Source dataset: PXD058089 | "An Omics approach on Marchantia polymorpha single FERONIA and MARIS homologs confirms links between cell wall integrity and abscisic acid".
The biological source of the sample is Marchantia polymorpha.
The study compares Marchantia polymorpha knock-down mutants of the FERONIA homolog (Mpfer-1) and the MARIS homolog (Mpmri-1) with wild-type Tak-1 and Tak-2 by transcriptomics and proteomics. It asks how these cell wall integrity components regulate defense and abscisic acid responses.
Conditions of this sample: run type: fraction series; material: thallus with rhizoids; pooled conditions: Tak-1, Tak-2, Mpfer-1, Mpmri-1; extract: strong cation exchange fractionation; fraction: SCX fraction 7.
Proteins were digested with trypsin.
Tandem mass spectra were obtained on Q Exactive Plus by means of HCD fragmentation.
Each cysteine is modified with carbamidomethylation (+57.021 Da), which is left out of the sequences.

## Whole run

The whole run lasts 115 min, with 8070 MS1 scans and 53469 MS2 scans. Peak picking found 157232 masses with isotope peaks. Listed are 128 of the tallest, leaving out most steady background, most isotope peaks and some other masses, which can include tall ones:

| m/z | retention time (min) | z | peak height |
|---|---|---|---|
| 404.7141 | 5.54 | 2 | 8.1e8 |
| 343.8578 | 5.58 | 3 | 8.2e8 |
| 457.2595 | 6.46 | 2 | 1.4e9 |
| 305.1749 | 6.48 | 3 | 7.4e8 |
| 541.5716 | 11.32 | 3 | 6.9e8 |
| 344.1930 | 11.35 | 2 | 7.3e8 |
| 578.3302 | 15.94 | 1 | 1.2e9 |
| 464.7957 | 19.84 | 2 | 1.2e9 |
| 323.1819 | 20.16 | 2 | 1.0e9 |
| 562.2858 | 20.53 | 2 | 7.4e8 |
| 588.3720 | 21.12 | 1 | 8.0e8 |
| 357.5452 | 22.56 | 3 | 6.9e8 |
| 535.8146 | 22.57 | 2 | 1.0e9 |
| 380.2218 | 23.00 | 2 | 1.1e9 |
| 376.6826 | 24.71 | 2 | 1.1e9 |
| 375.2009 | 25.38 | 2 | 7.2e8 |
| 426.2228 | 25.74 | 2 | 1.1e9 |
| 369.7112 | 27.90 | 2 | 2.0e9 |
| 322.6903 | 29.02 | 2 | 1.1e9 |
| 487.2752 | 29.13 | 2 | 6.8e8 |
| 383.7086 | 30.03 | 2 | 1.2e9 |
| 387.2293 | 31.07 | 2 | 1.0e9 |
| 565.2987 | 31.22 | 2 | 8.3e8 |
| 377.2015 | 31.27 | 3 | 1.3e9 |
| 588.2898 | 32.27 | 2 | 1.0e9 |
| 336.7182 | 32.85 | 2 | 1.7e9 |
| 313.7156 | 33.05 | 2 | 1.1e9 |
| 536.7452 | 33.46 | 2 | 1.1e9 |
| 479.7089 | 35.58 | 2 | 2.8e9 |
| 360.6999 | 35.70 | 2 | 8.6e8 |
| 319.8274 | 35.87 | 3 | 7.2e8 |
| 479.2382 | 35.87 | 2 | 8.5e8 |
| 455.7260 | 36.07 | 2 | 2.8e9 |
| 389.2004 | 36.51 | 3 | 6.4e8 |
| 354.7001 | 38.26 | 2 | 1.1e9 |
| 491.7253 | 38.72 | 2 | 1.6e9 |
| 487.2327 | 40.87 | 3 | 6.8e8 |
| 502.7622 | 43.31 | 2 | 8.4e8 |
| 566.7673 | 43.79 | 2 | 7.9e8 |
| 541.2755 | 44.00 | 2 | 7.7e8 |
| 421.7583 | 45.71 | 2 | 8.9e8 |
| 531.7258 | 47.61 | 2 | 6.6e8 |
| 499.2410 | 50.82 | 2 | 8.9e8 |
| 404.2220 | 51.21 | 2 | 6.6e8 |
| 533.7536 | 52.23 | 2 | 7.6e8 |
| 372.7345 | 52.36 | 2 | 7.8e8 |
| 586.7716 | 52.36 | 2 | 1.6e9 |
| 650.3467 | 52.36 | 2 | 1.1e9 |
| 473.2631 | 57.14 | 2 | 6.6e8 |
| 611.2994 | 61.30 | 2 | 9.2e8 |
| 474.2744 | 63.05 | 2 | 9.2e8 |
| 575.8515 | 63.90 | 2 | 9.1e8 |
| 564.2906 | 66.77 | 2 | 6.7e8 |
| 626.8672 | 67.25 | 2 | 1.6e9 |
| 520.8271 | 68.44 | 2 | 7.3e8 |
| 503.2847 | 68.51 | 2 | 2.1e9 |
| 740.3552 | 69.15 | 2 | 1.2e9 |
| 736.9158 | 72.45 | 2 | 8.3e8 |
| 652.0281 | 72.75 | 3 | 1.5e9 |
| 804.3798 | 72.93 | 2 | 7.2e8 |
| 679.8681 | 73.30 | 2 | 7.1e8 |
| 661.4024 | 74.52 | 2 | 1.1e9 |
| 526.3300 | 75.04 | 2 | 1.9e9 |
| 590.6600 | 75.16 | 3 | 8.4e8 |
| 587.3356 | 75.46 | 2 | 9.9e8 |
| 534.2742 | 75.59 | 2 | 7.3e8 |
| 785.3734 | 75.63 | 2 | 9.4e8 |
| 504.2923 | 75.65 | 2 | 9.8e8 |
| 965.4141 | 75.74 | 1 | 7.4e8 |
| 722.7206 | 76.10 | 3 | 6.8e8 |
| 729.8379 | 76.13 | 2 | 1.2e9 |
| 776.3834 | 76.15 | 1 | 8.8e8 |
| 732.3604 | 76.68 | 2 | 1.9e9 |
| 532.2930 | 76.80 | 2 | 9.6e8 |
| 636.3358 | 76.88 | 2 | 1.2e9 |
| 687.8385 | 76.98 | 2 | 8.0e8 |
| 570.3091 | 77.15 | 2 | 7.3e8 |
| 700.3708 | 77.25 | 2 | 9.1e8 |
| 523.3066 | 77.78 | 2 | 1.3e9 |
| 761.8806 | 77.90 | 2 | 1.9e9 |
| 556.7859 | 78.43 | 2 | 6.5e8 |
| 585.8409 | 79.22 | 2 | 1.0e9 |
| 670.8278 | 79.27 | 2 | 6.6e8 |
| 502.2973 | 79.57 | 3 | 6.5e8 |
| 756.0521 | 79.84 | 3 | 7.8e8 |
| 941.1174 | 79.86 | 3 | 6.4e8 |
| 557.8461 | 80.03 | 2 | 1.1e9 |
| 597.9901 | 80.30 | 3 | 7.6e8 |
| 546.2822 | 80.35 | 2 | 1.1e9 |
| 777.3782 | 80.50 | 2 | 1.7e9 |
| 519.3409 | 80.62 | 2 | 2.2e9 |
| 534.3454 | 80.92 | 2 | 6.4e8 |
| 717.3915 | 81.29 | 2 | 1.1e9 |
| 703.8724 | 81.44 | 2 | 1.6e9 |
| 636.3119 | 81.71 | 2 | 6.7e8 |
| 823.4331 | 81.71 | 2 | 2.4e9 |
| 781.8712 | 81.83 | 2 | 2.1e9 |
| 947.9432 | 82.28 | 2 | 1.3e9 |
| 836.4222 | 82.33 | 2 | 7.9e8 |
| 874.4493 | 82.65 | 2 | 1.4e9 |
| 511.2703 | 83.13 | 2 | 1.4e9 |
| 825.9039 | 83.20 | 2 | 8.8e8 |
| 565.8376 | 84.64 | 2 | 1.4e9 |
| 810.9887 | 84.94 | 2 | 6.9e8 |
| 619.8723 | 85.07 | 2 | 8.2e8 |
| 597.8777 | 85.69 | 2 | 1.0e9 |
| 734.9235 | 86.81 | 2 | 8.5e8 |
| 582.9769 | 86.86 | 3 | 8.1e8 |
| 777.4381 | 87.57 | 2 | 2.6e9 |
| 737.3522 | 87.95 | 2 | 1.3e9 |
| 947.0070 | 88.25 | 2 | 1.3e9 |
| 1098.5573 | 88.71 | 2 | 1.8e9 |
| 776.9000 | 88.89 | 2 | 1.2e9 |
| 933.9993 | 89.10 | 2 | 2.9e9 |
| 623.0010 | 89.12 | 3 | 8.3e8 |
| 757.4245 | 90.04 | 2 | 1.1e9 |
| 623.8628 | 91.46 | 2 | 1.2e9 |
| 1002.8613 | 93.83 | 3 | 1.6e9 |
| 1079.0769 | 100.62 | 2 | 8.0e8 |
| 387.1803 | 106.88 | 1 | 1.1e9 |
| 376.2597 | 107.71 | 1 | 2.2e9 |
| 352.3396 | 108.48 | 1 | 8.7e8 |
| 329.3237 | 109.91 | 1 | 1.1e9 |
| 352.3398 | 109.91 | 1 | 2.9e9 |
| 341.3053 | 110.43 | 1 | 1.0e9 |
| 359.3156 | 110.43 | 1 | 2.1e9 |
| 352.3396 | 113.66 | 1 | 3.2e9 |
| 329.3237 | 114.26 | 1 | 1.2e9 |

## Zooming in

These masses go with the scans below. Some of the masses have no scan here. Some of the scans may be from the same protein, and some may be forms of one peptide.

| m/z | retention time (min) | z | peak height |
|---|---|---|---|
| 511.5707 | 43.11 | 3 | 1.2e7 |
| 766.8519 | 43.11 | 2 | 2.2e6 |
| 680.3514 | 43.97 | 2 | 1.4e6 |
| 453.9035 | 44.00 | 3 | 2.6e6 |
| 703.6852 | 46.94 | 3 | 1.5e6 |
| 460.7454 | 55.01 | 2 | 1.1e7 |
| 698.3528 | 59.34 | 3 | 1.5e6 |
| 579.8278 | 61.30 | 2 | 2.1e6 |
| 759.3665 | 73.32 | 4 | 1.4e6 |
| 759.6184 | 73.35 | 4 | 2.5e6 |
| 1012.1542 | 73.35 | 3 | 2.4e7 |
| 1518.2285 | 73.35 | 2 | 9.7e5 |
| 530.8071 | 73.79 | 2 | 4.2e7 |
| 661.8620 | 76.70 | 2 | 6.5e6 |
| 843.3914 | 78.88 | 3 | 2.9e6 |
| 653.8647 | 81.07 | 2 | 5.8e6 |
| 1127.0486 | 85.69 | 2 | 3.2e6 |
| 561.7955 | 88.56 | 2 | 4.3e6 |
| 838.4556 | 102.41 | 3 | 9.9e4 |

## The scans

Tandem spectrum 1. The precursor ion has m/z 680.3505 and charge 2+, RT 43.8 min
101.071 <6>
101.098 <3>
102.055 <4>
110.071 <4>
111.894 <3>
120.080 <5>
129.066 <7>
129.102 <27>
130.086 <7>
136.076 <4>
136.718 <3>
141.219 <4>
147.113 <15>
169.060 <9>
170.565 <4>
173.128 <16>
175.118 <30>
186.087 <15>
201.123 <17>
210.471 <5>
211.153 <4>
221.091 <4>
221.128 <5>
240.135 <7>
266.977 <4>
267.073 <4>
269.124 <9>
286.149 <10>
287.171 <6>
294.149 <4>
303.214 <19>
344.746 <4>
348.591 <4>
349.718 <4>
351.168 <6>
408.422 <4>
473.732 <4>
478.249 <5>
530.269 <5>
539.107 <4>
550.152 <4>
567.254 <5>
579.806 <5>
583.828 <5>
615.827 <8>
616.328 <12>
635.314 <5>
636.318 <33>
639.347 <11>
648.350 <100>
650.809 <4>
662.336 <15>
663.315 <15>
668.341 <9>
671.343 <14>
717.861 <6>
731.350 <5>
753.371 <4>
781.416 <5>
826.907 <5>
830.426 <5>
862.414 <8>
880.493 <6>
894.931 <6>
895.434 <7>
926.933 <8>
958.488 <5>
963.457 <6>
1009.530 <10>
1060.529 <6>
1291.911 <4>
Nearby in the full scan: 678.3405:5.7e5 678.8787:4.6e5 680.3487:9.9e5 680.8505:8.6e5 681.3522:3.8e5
Peptide call: ERPIGDLVEGM[+15.9949]K
Estimated confidence: 0.99
Competing matches: none found
From: 3-phosphoshikimate 1-carboxyvinyltransferase (AXG93_93s1370, A0A176WSA0)
Fragment ions:
a1	102.055
y1-H2O	129.102
y1-NH3	130.086
y1	147.113
b2-NH3	269.124
b2	286.149
y3-CH4SO	287.171
y2	294.149
y3	351.168
y11-CH4SO^2+	583.828
y11^2+	615.827
y11^2+ isotope	616.328
precursor-CH4SO^2+	648.350
b6	668.341
precursor-H2O^2+	671.343
b7	781.416
b8	880.493
b9	1009.530

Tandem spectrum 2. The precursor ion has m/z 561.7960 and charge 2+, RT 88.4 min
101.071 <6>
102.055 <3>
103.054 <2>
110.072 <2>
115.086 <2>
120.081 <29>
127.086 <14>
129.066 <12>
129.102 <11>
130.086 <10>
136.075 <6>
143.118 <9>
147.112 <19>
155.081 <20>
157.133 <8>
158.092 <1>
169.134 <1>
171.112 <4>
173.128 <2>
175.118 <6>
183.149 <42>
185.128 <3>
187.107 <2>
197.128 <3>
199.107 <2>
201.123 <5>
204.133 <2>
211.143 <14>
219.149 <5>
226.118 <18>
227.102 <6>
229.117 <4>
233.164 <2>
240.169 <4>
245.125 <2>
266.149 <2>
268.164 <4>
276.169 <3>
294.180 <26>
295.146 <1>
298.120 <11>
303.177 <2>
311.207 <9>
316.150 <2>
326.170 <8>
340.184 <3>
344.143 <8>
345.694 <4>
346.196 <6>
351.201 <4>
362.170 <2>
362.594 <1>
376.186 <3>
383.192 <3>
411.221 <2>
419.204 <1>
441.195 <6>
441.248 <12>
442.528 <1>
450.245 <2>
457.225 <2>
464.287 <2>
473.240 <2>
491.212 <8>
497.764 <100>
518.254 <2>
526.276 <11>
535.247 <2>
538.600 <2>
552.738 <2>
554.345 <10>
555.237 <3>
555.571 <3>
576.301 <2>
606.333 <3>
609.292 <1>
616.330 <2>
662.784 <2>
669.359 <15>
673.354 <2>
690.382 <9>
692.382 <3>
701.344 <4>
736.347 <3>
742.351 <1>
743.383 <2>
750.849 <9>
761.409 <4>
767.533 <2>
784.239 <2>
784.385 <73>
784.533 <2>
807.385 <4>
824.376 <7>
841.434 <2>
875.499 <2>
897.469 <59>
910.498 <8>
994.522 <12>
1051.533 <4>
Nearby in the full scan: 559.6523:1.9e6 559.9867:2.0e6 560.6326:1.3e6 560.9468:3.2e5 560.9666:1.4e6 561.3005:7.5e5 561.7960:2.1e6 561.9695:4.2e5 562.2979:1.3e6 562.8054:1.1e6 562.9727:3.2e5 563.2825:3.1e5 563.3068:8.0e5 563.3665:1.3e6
Peptide call: AGPLDDLFFK
Estimated confidence: 0.99
Competing matches: none found
From: Beta-carotene isomerase D27-like C-terminal domain-containing protein (MARPO_0015s0006, A0A2R6XGG2)
Fragment ions:
a2	101.071
F immonium	120.081
int. GP-CO	127.086
b2	129.066
y1-H2O	129.102
y1-NH3	130.086
y1	147.112
int. GP	155.081
int. PL-CO	183.149
int. LD-CO	201.123
int. PL	211.143
b3	226.118
int. LD	229.117
int. GPL	268.164
y2-H2O	276.169
y2	294.180
int. FF	295.146
int. PLD	326.170
int. LDD	344.143
int. DLF	376.186
int. GPLD	383.192
int. PLDD	441.195
y3	441.248
int. LDDL	457.225
int. DDLF	491.212
y8^2+	497.764
y9^2+	526.276
y5	669.359
int. PLDDLF	701.344
y6	784.385
y7	897.469
y8	994.522

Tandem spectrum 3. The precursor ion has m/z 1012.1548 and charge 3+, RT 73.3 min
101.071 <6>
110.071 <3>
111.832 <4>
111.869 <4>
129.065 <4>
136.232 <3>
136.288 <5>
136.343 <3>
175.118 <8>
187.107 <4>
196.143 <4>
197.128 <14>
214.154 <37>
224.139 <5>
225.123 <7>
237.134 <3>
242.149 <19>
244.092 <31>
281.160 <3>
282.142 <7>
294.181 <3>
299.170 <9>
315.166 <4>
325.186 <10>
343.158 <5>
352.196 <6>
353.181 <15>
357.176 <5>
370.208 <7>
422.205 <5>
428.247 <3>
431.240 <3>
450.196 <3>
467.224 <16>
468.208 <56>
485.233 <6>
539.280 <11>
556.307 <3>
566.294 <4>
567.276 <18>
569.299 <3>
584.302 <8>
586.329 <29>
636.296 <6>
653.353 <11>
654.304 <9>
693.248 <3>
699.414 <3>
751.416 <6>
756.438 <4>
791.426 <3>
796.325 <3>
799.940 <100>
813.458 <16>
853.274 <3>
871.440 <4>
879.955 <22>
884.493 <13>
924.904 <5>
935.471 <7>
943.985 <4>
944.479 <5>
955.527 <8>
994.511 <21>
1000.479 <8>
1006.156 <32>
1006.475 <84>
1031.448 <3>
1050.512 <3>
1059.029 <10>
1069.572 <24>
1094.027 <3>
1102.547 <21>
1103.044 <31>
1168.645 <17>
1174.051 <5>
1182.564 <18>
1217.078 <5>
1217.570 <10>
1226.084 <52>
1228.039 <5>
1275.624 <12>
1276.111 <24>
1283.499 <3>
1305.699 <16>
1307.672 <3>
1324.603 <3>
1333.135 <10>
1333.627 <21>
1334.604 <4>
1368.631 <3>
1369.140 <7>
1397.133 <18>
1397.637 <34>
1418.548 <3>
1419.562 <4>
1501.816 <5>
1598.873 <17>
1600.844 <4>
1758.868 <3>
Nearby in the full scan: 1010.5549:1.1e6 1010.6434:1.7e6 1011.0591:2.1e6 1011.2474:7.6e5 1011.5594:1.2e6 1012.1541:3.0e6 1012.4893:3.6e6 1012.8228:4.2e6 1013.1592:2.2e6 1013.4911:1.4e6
Peptide call: QLGADVSCSETQCPPVHVNAAGGLPGGTVR
Estimated confidence: 0.99
Competing matches: none found
From: 3-phosphoshikimate 1-carboxyvinyltransferase (AXG93_93s1370, A0A176WSA0)
Fragment ions:
a1	101.071
H immonium	110.071
int. GA	129.065
y1	175.118
int. VS	187.107
int. PV	197.128
a2	214.154
b2-H2O	224.139
b2-NH3	225.123
int. VH	237.134
b2	242.149
int. GAD	244.092
b3-H2O	281.160
b3-NH3	282.142
int. PPV	294.181
b3	299.170
int. GGTV	315.166
int. GGLP	325.186
int. GADV	343.158
b4-H2O	352.196
b4-NH3	353.181
int. LGAD	357.176
b4	370.208
int. PPVH	431.240
b5-H2O	467.224
b5-NH3	468.208
b5	485.233
a6	556.307
b6-H2O	566.294
b6-NH3	567.276
y6-NH3	569.299
b6	584.302
y6	586.329
y14^2+	653.353
b7-NH3	654.304
y7	699.414
y16^2+	751.416
y8	756.438
y17-NH3^2+	791.426
y17^2+	799.940
y9	813.458
y18-NH3^2+	871.440
y18^2+	879.955
y10	884.493
b17-H2O^2+	924.904
y19-NH3^2+	935.471
y19^2+	943.985
y19^2+ isotope	944.479
y11	955.527
y20^2+	994.511
precursor-H2O^3+	1006.156
precursor-NH3^3+	1006.475
b19-H2O^2+	1031.448
y21-NH3^2+	1050.512
y21^2+	1059.029
y12	1069.572
y22-NH3^2+	1094.027
y22^2+	1102.547
y22^2+ isotope	1103.044
y13	1168.645
y23-NH3^2+	1174.051
y23^2+	1182.564
y24-H2O^2+	1217.078
y24-NH3^2+	1217.570
y24^2+	1226.084
y14	1305.699
y26-NH3^2+	1324.603
y26^2+	1333.135
y26^2+ isotope	1333.627
y27^2+	1368.631
y27^2+ isotope	1369.140
b13-NH3	1419.562
y16	1501.816
y17	1598.873

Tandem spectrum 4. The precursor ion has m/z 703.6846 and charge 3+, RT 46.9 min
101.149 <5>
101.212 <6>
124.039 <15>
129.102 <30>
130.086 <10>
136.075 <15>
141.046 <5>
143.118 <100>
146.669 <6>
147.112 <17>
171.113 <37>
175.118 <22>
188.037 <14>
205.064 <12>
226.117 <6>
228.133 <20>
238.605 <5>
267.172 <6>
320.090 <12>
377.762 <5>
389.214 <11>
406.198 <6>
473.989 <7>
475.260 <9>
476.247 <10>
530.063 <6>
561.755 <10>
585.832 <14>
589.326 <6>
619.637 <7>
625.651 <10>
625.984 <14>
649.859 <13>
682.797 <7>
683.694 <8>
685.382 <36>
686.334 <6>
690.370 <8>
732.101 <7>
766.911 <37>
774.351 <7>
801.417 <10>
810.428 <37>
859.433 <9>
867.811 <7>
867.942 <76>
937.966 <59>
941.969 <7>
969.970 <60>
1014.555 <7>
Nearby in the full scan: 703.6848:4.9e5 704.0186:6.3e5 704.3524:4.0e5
Peptide call: AVGM[+15.9949]DSYAQRPVQTLSGGQK
Estimated confidence: 0.99
Competing matches: none found
From: ABC transporter domain-containing protein (Mp_1g02590, A0AAF6AKS3)
Fragment ions:
y1-H2O	129.102
y1-NH3	130.086
Y immonium	136.075
a2	143.118
y1	147.112
b2	171.113
int. GM[+15.9949]	205.064
b3	228.133
int. GM[+15.9949]D	320.090
y4	389.214
y5	476.247
y11^2+	585.832
y6	589.326
y12^2+	649.859
y13^2+	685.382
y7	690.370
y14^2+	766.911
y8-NH3	801.417
y15^2+	810.428
y16-NH3^2+	859.433
y16^2+	867.942
y18-CH4SO^2+	937.966
y18^2+	969.970
y10	1014.555

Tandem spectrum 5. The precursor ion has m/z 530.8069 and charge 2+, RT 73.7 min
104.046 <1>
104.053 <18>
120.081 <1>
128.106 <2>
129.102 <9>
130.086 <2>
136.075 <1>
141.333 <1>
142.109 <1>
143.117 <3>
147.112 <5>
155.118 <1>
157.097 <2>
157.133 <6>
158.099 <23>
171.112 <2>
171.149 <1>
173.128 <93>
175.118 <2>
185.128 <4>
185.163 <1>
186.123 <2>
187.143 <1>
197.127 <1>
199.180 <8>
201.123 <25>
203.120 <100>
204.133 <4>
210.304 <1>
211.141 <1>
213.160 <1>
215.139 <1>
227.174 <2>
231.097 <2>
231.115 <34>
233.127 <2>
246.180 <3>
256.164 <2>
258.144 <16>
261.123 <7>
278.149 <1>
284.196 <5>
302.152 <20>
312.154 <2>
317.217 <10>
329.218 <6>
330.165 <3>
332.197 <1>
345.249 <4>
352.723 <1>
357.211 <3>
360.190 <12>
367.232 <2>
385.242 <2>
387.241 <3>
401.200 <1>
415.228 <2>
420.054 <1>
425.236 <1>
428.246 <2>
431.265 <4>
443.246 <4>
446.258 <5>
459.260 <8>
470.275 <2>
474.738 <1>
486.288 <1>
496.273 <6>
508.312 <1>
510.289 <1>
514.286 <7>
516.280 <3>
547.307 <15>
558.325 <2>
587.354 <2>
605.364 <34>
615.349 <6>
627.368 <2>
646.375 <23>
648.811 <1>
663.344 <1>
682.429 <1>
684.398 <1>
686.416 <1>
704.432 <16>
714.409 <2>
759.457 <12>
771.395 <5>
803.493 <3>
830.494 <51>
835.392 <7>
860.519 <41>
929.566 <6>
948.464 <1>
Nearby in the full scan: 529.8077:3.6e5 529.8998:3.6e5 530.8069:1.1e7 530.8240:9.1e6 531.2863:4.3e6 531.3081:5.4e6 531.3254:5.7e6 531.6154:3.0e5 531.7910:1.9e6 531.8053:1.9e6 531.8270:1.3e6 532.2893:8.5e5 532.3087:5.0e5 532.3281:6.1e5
Peptide call: MVAIVTELGK
Estimated confidence: 0.99
Competing matches: none found
From: 3-phosphoshikimate 1-carboxyvinyltransferase (AXG93_93s1370, A0A176WSA0)
Fragment ions:
M immonium	104.053
y1-H2O	129.102
y1-NH3	130.086
int. VA-CO	143.117
y1	147.112
int. AI-CO	157.133
int. VA	171.112
int. VT-CO	173.128
int. AI	185.128
int. IV-CO	185.163
y2-H2O	186.123
int. VT	201.123
a2	203.120
y2	204.133
int. IV	213.160
int. TE	231.097
b2	231.115
int. VAI	284.196
b3	302.152
int. VTE-H2O	312.154
y3	317.217
int. VTE	330.165
int. AIVT	385.242
int. TELG	401.200
y4-H2O	428.246
int. IVTE	443.246
y4	446.258
y5	547.307
a6	587.354
b6	615.349
y6	646.375
y7	759.457
y8	830.494
y9	929.566

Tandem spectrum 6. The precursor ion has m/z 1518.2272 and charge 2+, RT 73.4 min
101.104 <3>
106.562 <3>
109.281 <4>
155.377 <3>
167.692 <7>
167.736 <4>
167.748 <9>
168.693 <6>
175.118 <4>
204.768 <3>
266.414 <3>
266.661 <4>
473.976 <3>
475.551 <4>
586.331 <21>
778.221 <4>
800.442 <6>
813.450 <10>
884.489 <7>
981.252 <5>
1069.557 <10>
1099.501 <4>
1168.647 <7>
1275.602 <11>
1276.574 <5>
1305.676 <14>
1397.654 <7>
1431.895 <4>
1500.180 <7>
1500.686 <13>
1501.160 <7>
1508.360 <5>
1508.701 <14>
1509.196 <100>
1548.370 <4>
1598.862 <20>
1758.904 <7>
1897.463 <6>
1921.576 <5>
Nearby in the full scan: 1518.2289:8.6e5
Peptide call: QLGADVSCSETQCPPVHVNAAGGLPGGTVR as its M+1 isotope
Estimated confidence: 0.90
Competing matches: none found
From: 3-phosphoshikimate 1-carboxyvinyltransferase (AXG93_93s1370, A0A176WSA0)
Fragment ions:
y1	175.118
y6	586.331
y9	813.450
y10	884.489
y12	1069.557
y13	1168.647
y25^2+	1275.602
y14	1305.676
precursor-H2O^2+	1508.701
precursor-NH3^2+	1509.196
y17	1598.862
y18	1758.904

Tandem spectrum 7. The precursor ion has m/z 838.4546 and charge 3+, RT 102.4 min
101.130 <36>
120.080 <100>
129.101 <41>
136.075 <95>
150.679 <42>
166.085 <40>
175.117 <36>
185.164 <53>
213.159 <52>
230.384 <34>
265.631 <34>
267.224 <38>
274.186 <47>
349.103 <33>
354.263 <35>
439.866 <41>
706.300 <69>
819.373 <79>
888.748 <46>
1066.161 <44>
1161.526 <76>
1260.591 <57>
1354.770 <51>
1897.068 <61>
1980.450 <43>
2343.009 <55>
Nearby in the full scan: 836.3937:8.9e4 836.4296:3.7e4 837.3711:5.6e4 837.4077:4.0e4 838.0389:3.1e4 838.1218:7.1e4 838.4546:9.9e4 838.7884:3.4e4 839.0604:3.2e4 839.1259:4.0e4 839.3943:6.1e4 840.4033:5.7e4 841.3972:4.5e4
Peptide call: VLLLAALAEGTTVVDNLLDSDDVR as its M+1 isotope
Estimated confidence: 0.90
Competing matches: none found
From: 3-phosphoshikimate 1-carboxyvinyltransferase (AXG93_93s1370, A0A176WSA0)
Fragment ions:
y1	175.117
a2	185.164
b2	213.159
y2	274.186
y6	706.300
y7	819.373
y10	1161.526
y11	1260.591

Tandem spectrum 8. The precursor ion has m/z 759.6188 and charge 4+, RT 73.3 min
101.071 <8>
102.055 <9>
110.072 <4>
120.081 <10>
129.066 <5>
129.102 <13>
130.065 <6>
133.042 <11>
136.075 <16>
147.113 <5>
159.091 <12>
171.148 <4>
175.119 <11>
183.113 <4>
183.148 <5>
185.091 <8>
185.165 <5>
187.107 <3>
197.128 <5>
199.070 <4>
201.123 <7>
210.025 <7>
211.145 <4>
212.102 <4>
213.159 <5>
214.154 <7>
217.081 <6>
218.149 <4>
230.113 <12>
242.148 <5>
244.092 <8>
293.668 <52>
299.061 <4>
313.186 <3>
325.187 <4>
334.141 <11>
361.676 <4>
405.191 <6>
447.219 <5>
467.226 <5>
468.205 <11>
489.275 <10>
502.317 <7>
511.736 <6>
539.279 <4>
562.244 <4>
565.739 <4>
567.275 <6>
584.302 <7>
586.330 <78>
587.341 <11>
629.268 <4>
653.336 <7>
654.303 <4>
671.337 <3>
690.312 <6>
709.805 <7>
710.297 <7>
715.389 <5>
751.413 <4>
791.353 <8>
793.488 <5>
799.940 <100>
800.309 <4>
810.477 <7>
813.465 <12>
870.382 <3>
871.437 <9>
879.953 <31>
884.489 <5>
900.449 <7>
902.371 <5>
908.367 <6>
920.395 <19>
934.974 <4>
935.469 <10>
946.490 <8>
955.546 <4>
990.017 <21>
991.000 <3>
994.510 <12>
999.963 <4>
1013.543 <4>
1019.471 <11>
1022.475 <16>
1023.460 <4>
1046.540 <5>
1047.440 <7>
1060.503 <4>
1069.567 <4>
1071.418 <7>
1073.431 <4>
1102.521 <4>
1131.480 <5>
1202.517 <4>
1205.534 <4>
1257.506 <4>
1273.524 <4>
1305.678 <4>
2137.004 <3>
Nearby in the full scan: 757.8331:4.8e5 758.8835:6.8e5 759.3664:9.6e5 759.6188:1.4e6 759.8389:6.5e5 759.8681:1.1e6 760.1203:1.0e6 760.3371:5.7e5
Peptide call: QLGADVSCSETQCPPVHVNAAGGLPGGTVR as its M+1 isotope
Estimated confidence: 0.99
Competing matches: none found
From: 3-phosphoshikimate 1-carboxyvinyltransferase (AXG93_93s1370, A0A176WSA0)
Fragment ions:
a1	101.071
E immonium	102.055
H immonium	110.072
int. GA	129.066
C(cam) immonium	133.042
y1	175.119
int. TV-H2O	183.113
int. LP-CO	183.148
int. VS	187.107
int. PV	197.128
int. SE-H2O	199.070
int. TV	201.123
int. LP	211.145
int. PGG	212.102
a2	214.154
int. SE	217.081
int. TQ	230.113
b2	242.148
int. GAD	244.092
y6^2+	293.668
int. GGLP	325.187
b5-H2O	467.226
b5-NH3	468.205
y5	489.275
b6-NH3	567.275
b6	584.302
y6	586.330
b7-NH3	654.303
b7	671.337
y16^2+	751.413
y17^2+	799.940
y9	813.465
y18-NH3^2+	871.437
y18^2+	879.953
y10	884.489
y19-H2O^2+	934.974
y19-NH3^2+	935.469
y20^2+	994.510
b10	1047.440
y12	1069.567

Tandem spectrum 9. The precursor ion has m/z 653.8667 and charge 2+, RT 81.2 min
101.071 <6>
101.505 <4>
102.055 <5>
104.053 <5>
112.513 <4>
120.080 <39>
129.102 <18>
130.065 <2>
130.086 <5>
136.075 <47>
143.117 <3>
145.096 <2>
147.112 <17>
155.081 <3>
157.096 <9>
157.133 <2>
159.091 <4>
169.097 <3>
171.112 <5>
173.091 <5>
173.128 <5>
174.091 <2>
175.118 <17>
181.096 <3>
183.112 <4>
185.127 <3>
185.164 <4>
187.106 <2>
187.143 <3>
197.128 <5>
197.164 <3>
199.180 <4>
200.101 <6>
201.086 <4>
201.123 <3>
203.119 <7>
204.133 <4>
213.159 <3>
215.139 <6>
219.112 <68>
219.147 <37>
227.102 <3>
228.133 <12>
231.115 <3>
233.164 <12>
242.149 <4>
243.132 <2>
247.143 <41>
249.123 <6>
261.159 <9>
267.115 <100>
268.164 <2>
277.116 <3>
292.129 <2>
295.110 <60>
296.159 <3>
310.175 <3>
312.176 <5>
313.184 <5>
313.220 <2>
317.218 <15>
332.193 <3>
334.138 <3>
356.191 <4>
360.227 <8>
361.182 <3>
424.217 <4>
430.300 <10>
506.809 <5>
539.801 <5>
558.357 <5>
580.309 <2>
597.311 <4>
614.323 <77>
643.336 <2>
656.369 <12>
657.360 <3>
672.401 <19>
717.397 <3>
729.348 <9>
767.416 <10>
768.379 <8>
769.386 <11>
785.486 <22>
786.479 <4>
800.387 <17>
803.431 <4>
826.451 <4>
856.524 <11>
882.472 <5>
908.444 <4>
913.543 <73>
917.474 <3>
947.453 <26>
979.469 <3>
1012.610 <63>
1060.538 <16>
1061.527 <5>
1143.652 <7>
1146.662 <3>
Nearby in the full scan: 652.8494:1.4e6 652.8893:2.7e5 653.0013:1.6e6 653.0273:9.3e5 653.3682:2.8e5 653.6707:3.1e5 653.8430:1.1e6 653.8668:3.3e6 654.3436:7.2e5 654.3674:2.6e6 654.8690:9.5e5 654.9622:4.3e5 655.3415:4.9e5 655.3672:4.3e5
Peptide call: YMVGALNQLGLK
Estimated confidence: 0.90
Competing matches: none found
From: 3-phosphoshikimate 1-carboxyvinyltransferase (AXG93_93s1370, A0A176WSA0)
Fragment ions:
Q immonium	101.071
M immonium	104.053
y1-H2O	129.102
y1-NH3	130.086
Y immonium	136.075
int. LG-CO	143.117
y1	147.112
int. VG	157.096
int. AL-CO	157.133
int. LG	171.112
int. AL	185.127
int. MV-CO	203.119
int. LN	228.133
int. MV	231.115
int. QL	242.149
a2	267.115
b2	295.110
y3	317.218
int. LNQ	356.191
y4	430.300
y10^2+	506.809
y5	558.357
y6	672.401
y7	785.486
y8	856.524
y9	913.543
y10	1012.610
y11	1143.652

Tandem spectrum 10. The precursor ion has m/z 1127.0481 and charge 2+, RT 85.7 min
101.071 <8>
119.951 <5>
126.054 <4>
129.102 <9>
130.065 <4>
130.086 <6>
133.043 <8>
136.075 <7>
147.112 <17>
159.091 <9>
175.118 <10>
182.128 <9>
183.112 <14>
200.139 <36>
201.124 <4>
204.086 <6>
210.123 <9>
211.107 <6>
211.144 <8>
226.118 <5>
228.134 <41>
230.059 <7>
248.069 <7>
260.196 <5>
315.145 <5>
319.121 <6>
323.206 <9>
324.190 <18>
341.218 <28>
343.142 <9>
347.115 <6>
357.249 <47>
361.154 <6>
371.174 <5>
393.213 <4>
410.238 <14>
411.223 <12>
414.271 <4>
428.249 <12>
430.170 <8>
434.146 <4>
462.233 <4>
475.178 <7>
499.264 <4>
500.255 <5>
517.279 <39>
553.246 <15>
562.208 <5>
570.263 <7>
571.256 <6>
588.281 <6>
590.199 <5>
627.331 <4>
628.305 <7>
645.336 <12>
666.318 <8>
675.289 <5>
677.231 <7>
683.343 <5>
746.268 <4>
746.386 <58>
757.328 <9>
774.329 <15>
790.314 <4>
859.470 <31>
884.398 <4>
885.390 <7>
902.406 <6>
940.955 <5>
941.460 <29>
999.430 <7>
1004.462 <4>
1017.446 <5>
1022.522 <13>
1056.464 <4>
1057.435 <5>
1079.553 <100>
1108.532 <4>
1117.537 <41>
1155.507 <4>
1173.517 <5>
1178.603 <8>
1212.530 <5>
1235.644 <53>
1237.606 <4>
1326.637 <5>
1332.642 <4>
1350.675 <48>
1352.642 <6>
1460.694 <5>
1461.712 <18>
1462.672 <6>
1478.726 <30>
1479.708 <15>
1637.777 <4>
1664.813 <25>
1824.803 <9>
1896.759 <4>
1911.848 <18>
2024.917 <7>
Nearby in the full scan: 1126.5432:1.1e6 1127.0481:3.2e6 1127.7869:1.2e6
Peptide call: QVLSCWQDGVGYITQCPLK as its M+1 isotope
Estimated confidence: 0.99
Competing matches: none found
From: Laccase (Mp_3g20310, A0AAF6B2W0)
Fragment ions:
a1	101.071
y1-H2O	129.102
y1-NH3	130.086
C(cam) immonium	133.043
Y immonium	136.075
y1	147.112
W immonium	159.091
int. LS-H2O	183.112
a2	200.139
int. LS	201.124
b2-H2O	210.123
b2-NH3	211.107
int. PL	211.144
b2	228.134
int. SC-H2O	230.059
int. SC	248.069
y2	260.196
int. WQ	315.145
int. CW-CO	319.121
b3-H2O	323.206
b3-NH3	324.190
b3	341.218
int. LSC-H2O	343.142
int. CW	347.115
y3	357.249
int. LSC	361.154
int. CPL	371.174
b4-H2O	410.238
b4-NH3	411.223
b4	428.249
int. WQD	430.170
int. SCW	434.146
int. CWQ	475.178
y4-NH3	500.255
y4	517.279
int. SCWQ	562.208
b5-H2O	570.263
b5-NH3	571.256
b5	588.281
int. CWQD	590.199
y5-NH3	628.305
y5	645.336
y6	746.386
b6-NH3	757.328
y7	859.470
b7-H2O	884.398
b7-NH3	885.390
b7	902.406
b8-H2O	999.430
y17-NH3^2+	1004.462
b8	1017.446
y8	1022.522
b9-H2O	1056.464
b9-NH3	1057.435
y9	1079.553
precursor-H2O^2+	1117.537
b11-H2O	1212.530
y11	1235.644
y12	1350.675
y13-NH3	1461.712
y13	1478.726
y14	1664.813
y16	1911.848

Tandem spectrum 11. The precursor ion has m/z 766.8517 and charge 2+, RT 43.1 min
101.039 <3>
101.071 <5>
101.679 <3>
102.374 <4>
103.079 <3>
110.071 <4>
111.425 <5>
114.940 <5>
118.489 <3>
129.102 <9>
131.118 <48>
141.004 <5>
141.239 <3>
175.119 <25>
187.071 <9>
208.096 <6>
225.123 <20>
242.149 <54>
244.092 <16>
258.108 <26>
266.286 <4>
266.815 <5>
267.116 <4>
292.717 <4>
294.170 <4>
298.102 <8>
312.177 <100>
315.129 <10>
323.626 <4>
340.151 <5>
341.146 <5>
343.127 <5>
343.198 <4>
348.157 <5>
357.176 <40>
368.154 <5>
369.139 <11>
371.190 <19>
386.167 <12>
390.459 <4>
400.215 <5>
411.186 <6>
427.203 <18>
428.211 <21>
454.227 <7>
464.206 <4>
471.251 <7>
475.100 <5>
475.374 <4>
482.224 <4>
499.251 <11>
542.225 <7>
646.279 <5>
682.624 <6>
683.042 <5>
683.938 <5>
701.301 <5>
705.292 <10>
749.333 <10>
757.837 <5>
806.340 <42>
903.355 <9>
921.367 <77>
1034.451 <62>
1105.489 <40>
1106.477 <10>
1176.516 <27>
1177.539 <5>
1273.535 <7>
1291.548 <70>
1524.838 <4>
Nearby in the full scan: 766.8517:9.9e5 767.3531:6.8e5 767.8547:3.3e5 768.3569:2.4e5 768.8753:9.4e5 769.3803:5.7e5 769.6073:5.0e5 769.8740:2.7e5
Peptide call: LQDAAIDTYDDHR
Estimated confidence: 0.99
Competing matches: none found
From: 3-phosphoshikimate 1-carboxyvinyltransferase (AXG93_93s1370, A0A176WSA0)
Fragment ions:
Q immonium	101.071
H immonium	110.071
y1	175.119
int. DA	187.071
b2-NH3	225.123
b2	242.149
int. QD	244.092
int. DAA	258.108
y2	312.177
int. QDA	315.129
b3-NH3	340.151
b3	357.176
int. DAAI	371.190
int. QDAA	386.167
a4	400.215
b4-NH3	411.186
y3	427.203
b4	428.211
a5	471.251
b5-NH3	482.224
b5	499.251
y4	542.225
y11^2+	646.279
y12-H2O^2+	701.301
y5	705.292
precursor-H2O^2+	757.837
y6	806.340
y7-H2O	903.355
y7	921.367
y8	1034.451
y9	1105.489
y10	1176.516
y11-H2O	1273.535
y11	1291.548

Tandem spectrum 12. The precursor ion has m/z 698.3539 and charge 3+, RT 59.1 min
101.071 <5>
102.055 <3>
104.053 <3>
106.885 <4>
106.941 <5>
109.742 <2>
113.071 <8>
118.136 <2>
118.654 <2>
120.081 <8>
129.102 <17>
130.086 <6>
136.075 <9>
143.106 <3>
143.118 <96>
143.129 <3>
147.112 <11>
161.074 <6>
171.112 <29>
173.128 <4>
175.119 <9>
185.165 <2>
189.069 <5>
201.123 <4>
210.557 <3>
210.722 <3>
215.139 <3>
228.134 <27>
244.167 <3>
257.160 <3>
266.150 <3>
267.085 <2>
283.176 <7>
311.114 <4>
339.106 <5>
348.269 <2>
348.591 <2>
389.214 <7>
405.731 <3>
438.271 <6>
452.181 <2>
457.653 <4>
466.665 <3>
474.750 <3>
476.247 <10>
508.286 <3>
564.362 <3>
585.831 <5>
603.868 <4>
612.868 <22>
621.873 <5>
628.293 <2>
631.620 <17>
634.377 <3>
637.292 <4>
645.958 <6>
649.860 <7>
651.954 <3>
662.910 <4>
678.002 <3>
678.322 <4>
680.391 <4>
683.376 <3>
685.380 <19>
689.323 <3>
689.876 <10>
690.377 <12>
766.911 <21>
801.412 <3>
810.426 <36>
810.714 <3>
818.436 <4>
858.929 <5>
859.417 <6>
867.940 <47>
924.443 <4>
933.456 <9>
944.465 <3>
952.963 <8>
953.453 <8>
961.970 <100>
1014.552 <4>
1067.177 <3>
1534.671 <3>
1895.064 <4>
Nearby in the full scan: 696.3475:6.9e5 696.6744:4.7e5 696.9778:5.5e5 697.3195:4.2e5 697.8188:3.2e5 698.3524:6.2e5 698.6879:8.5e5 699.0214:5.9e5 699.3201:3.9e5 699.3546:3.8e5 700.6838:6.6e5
Compared with scan 4, this peptide measures about 15.99 Da lighter. The peaks in common include that scan's y7, y10, y11^2+, y12^2+, y13^2+, y14^2+, y15^2+ and y16^2+. Moved by the same mass, divided by the ion's charge: scan 4's y18^2+ to 961.970.
Peptide call: AVGMDSYAQRPVQTLSGGQK
Estimated confidence: 0.99
Competing matches: none found
From: ABC transporter domain-containing protein (Mp_1g02590, A0AAF6AKS3)
Fragment ions:
Q immonium	101.071
M immonium	104.053
y1-H2O	129.102
y1-NH3	130.086
Y immonium	136.075
a2	143.118
y1	147.112
int. GM-CO	161.074
b2	171.112
int. LS-CO	173.128
int. GM	189.069
int. LS	201.123
int. TL	215.139
b3	228.134
y2-H2O	257.160
y4	389.214
y5	476.247
y11^2+	585.831
y12^2+	649.860
y13^2+	685.380
y7	690.377
y14^2+	766.911
y8-NH3	801.412
y15^2+	810.426
y8	818.436
y16-H2O^2+	858.929
y16^2+	867.940
y17^2+	933.456
y18-H2O^2+	952.963
y18-NH3^2+	953.453
y18^2+	961.970
y10	1014.552

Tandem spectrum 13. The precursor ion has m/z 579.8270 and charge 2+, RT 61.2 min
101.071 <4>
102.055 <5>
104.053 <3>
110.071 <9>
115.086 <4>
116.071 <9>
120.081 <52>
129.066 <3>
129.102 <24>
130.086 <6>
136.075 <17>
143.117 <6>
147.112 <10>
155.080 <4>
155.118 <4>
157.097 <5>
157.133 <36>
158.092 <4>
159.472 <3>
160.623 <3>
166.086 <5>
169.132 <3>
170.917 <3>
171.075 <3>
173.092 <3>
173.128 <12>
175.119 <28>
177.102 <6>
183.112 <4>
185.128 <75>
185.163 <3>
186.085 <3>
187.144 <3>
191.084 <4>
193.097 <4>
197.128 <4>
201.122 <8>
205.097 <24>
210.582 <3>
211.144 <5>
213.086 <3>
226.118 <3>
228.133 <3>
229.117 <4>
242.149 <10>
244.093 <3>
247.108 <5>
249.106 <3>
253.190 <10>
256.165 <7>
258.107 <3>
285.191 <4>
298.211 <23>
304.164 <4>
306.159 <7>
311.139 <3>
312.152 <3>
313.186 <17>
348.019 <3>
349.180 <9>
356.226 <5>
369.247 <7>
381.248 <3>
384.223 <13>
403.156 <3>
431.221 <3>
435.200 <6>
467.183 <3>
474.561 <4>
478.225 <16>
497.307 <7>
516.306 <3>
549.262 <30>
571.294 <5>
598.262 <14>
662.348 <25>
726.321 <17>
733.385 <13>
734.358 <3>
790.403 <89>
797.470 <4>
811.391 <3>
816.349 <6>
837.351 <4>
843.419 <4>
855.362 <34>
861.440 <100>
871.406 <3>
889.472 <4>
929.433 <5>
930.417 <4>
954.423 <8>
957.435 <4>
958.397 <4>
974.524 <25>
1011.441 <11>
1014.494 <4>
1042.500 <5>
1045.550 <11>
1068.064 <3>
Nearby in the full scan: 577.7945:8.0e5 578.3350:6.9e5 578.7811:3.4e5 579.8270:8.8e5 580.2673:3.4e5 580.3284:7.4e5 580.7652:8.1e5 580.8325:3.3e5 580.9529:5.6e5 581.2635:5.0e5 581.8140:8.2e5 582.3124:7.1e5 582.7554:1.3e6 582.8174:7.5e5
Peptide call: IAIAGALAESSR
Estimated confidence: 0.99
Competing matches: none found
From: ABC transporter domain-containing protein (Mp_1g02590, A0AAF6AKS3)
Fragment ions:
int. AG-CO	101.071
E immonium	102.055
int. AG	129.066
a2	157.133
y1-NH3	158.092
y1	175.119
b2	185.128
int. IAG	242.149
int. AIA	256.165
b3	298.211
int. AIAG	313.186
y3	349.180
b4	369.247
y9^2+	431.221
y4	478.225
b6	497.307
y5	549.262
y6	662.348
y7	733.385
y8	790.403
y9	861.440
y10	974.524

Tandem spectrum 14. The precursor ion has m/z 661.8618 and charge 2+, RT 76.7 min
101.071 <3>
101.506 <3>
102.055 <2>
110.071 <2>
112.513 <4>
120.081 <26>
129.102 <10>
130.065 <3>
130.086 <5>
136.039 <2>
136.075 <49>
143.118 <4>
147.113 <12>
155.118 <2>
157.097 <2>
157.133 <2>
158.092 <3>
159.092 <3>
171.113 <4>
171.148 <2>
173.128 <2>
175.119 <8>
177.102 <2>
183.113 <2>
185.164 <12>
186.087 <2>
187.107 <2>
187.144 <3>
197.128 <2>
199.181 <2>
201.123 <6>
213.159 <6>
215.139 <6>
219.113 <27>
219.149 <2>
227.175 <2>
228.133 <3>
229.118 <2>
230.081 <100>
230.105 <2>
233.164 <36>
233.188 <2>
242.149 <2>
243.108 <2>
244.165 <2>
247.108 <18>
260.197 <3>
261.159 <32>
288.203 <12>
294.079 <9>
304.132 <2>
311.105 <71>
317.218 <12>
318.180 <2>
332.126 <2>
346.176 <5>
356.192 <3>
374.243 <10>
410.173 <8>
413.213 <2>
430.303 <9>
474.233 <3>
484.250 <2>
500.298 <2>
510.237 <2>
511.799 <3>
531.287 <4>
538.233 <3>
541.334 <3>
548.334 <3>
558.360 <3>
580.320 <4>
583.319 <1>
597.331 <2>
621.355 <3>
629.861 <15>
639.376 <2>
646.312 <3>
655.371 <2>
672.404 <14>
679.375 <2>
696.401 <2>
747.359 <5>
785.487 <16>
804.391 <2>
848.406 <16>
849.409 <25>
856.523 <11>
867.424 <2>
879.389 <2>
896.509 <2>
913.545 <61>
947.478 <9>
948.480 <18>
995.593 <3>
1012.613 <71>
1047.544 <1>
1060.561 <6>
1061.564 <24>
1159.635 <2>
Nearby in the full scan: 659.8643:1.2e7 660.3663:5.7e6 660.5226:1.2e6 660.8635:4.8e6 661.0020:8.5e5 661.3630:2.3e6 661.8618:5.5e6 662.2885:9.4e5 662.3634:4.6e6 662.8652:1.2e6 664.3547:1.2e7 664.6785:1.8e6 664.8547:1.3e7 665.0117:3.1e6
Compared with scan 9, this peptide measures about 15.99 Da heavier. Recurring here: that scan's y3, y4, y5, y6, y7, y8, y9 and y10. Moved by the same mass: scan 9's b2 to 311.105.
Peptide call: YM[+15.9949]VGALNQLGLK
Estimated confidence: 0.99
Competing matches: none found
From: 3-phosphoshikimate 1-carboxyvinyltransferase (AXG93_93s1370, A0A176WSA0)
Fragment ions:
Q immonium	101.071
y1-H2O	129.102
y1-NH3	130.086
Y immonium	136.075
y1	147.113
int. VGA	228.133
int. GAL	242.149
b2-CH4SO	247.108
y2	260.197
int. M[+15.9949]VG	304.132
b2	311.105
y3	317.218
b3-CH4SO	346.176
int. LNQ	356.192
b3	410.173
int. NQLG	413.213
y4	430.303
b5-CH4SO	474.233
a5	510.237
b5	538.233
y5-NH3	541.334
y5	558.360
precursor-CH4SO^2+	629.861
y6-NH3	655.371
y6	672.404
y7	785.487
y8	856.523
y9-NH3	896.509
y9	913.545
y10-NH3	995.593
y10	1012.613

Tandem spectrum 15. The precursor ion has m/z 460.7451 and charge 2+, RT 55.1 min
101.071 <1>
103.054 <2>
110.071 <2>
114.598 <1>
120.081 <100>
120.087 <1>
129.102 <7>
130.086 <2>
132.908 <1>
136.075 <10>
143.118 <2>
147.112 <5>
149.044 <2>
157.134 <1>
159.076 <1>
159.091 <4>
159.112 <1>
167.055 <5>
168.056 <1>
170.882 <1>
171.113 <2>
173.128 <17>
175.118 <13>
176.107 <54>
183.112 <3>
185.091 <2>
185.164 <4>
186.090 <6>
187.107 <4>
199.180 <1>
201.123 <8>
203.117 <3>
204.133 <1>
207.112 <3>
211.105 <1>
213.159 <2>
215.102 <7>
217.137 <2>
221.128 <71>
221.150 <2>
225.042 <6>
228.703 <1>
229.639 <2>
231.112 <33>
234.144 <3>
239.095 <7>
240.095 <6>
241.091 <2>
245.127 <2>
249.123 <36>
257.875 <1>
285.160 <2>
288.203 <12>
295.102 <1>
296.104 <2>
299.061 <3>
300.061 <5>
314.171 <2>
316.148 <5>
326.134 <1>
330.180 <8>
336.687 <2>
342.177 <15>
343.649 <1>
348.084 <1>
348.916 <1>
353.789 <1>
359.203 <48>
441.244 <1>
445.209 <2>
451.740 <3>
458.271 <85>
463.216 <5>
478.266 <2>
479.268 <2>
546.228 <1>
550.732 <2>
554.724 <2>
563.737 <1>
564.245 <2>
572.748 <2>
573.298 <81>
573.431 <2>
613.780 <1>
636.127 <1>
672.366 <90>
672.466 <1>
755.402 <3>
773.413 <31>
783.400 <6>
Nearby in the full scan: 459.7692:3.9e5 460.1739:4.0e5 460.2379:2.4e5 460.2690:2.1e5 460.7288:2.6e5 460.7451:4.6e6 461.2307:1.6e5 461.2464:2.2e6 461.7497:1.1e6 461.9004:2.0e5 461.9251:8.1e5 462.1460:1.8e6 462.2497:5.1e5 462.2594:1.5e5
Peptide call: FTVDVPSR
Estimated confidence: 0.99
Competing matches: none found
From: Laccase (Mp_3g20310, A0AAF6B2W0)
Fragment ions:
F immonium	120.081
int. TV-CO	173.128
y1	175.118
int. TV-H2O	183.112
int. PS	185.091
int. VD-CO	187.107
int. TV	201.123
int. VD	215.102
a2	221.128
y4^2+	229.639
b2-H2O	231.112
y2-NH3	245.127
b2	249.123
int. VDV	314.171
int. TVD	316.148
b3-H2O	330.180
y6^2+	336.687
y3-NH3	342.177
y3	359.203
y4-NH3	441.244
b4-H2O	445.209
precursor-H2O^2+	451.740
y4	458.271
b4	463.216
y5	573.298
y6	672.366
y7-H2O	755.402
y7	773.413

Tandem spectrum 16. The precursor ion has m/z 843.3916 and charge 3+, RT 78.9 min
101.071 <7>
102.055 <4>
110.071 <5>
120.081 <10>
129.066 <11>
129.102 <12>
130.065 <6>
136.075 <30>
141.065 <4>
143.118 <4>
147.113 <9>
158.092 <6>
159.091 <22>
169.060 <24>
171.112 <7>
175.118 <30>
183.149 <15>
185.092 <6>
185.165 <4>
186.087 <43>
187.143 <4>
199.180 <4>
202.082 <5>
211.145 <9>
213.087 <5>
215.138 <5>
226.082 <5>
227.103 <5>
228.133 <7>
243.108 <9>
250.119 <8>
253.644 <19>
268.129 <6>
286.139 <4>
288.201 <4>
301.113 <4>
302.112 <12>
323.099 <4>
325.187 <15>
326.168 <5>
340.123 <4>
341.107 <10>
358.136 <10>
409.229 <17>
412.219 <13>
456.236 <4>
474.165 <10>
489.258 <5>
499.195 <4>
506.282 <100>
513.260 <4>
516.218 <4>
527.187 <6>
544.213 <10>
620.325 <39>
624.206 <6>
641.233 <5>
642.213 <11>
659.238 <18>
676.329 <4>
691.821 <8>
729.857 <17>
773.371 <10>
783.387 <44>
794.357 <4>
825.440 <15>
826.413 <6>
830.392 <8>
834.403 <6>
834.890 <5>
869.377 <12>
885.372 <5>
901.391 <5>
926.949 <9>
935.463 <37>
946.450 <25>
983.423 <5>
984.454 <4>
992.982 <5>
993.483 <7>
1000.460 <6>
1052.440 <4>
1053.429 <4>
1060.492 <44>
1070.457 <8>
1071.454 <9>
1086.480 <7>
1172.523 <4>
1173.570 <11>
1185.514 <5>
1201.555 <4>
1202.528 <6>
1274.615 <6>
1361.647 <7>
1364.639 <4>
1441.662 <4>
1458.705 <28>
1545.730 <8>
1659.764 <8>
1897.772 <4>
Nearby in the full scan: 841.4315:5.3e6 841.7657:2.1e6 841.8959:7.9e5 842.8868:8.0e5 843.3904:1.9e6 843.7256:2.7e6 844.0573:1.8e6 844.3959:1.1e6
Peptide call: GQGDWDPINSPSTLNYYNPPHR
Estimated confidence: 0.99
Competing matches: none found
From: Laccase (Mp_3g20310, A0AAF6B2W0)
Fragment ions:
Q immonium	101.071
H immonium	110.071
Y immonium	136.075
a2	158.092
W immonium	159.091
b2-NH3	169.060
y1	175.118
int. PI-CO	183.149
int. SP	185.092
b2	186.087
int. TL-CO	187.143
int. NS	202.082
int. PI	211.145
int. DP	213.087
int. TL	215.138
b3-NH3	226.082
int. IN	228.133
b3	243.108
y4^2+	253.644
int. PST-H2O	268.129
int. PST	286.139
int. QGD	301.113
int. DW	302.112
int. PIN	325.187
int. DPI	326.168
b4-H2O	340.123
b4-NH3	341.107
b4	358.136
y3	409.229
int. PINS	412.219
y4-NH3	489.258
y4	506.282
a5	516.218
b5-NH3	527.187
b5	544.213
y5	620.325
b6-H2O	641.233
b6-NH3	642.213
b6	659.238
int. PSTLNY	676.329
y12^2+	729.857
y13^2+	773.371
y6	783.387
y14^2+	830.392
b8	869.377
y16-NH3^2+	926.949
y16^2+	935.463
y7	946.450
b9	983.423
y17-NH3^2+	984.454
y17^2+	992.982
y17^2+ isotope	993.483
b10-H2O	1052.440
b10-NH3	1053.429
y8	1060.492
b10	1070.457
b10 isotope	1071.454
y9	1173.570
y10	1274.615
y11	1361.647
y12	1458.705
y13	1545.730

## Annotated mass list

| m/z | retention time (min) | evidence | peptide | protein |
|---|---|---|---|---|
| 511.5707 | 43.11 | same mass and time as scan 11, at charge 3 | LQDAAIDTYDDHR | 3-phosphoshikimate 1-carboxyvinyltransferase (A0A176WSA0) |
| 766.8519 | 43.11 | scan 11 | LQDAAIDTYDDHR | 3-phosphoshikimate 1-carboxyvinyltransferase (A0A176WSA0) |
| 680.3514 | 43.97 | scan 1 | ERPIGDLVEGM[+15.9949]K | 3-phosphoshikimate 1-carboxyvinyltransferase (A0A176WSA0) |
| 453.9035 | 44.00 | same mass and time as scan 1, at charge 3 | ERPIGDLVEGM[+15.9949]K | 3-phosphoshikimate 1-carboxyvinyltransferase (A0A176WSA0) |
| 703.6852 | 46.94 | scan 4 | AVGM[+15.9949]DSYAQRPVQTLSGGQK | ABC transporter domain-containing protein (A0AAF6AKS3) |
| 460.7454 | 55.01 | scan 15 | FTVDVPSR | Laccase (A0AAF6B2W0) |
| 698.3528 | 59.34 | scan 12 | AVGMDSYAQRPVQTLSGGQK | ABC transporter domain-containing protein (A0AAF6AKS3) |
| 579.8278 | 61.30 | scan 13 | IAIAGALAESSR | ABC transporter domain-containing protein (A0AAF6AKS3) |
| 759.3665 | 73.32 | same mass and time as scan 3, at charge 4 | QLGADVSCSETQCPPVHVNAAGGLPGGTVR | 3-phosphoshikimate 1-carboxyvinyltransferase (A0A176WSA0) |
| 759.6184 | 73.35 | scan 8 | QLGADVSCSETQCPPVHVNAAGGLPGGTVR as its M+1 isotope | 3-phosphoshikimate 1-carboxyvinyltransferase (A0A176WSA0) |
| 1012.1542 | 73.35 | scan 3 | QLGADVSCSETQCPPVHVNAAGGLPGGTVR | 3-phosphoshikimate 1-carboxyvinyltransferase (A0A176WSA0) |
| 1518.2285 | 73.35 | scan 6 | QLGADVSCSETQCPPVHVNAAGGLPGGTVR as its M+1 isotope | 3-phosphoshikimate 1-carboxyvinyltransferase (A0A176WSA0) |
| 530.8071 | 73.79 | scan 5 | MVAIVTELGK | 3-phosphoshikimate 1-carboxyvinyltransferase (A0A176WSA0) |
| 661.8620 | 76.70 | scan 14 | YM[+15.9949]VGALNQLGLK | 3-phosphoshikimate 1-carboxyvinyltransferase (A0A176WSA0) |
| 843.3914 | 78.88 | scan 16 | GQGDWDPINSPSTLNYYNPPHR | Laccase (A0AAF6B2W0) |
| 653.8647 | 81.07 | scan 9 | YMVGALNQLGLK | 3-phosphoshikimate 1-carboxyvinyltransferase (A0A176WSA0) |
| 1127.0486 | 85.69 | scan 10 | QVLSCWQDGVGYITQCPLK as its M+1 isotope | Laccase (A0AAF6B2W0) |
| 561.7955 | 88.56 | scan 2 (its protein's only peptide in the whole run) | AGPLDDLFFK | Beta-carotene isomerase D27-like C-terminal domain-containing protein (A0A2R6XGG2) (rests on one peptide) |
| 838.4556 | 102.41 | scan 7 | VLLLAALAEGTTVVDNLLDSDDVR as its M+1 isotope | 3-phosphoshikimate 1-carboxyvinyltransferase (A0A176WSA0) |

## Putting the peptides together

- Scans 1, 3, 5, 6, 7, 8, 9, 11 and 14: 6 peptides of 3-phosphoshikimate 1-carboxyvinyltransferase (AXG93_93s1370, A0A176WSA0). These scans cover residues 114-149, 214-255, 446-455 and 475-487 of its 527 residues.
- Scans 4, 12 and 13: 2 peptides of ABC transporter domain-containing protein (Mp_1g02590, A0AAF6AKS3). These scans cover residues 237-256 and 259-270 of its 357 residues.
- Scans 10, 15 and 16: 3 peptides of Laccase (Mp_3g20310, A0AAF6B2W0). These scans cover residues 111-129 and 514-543 of its 600 residues.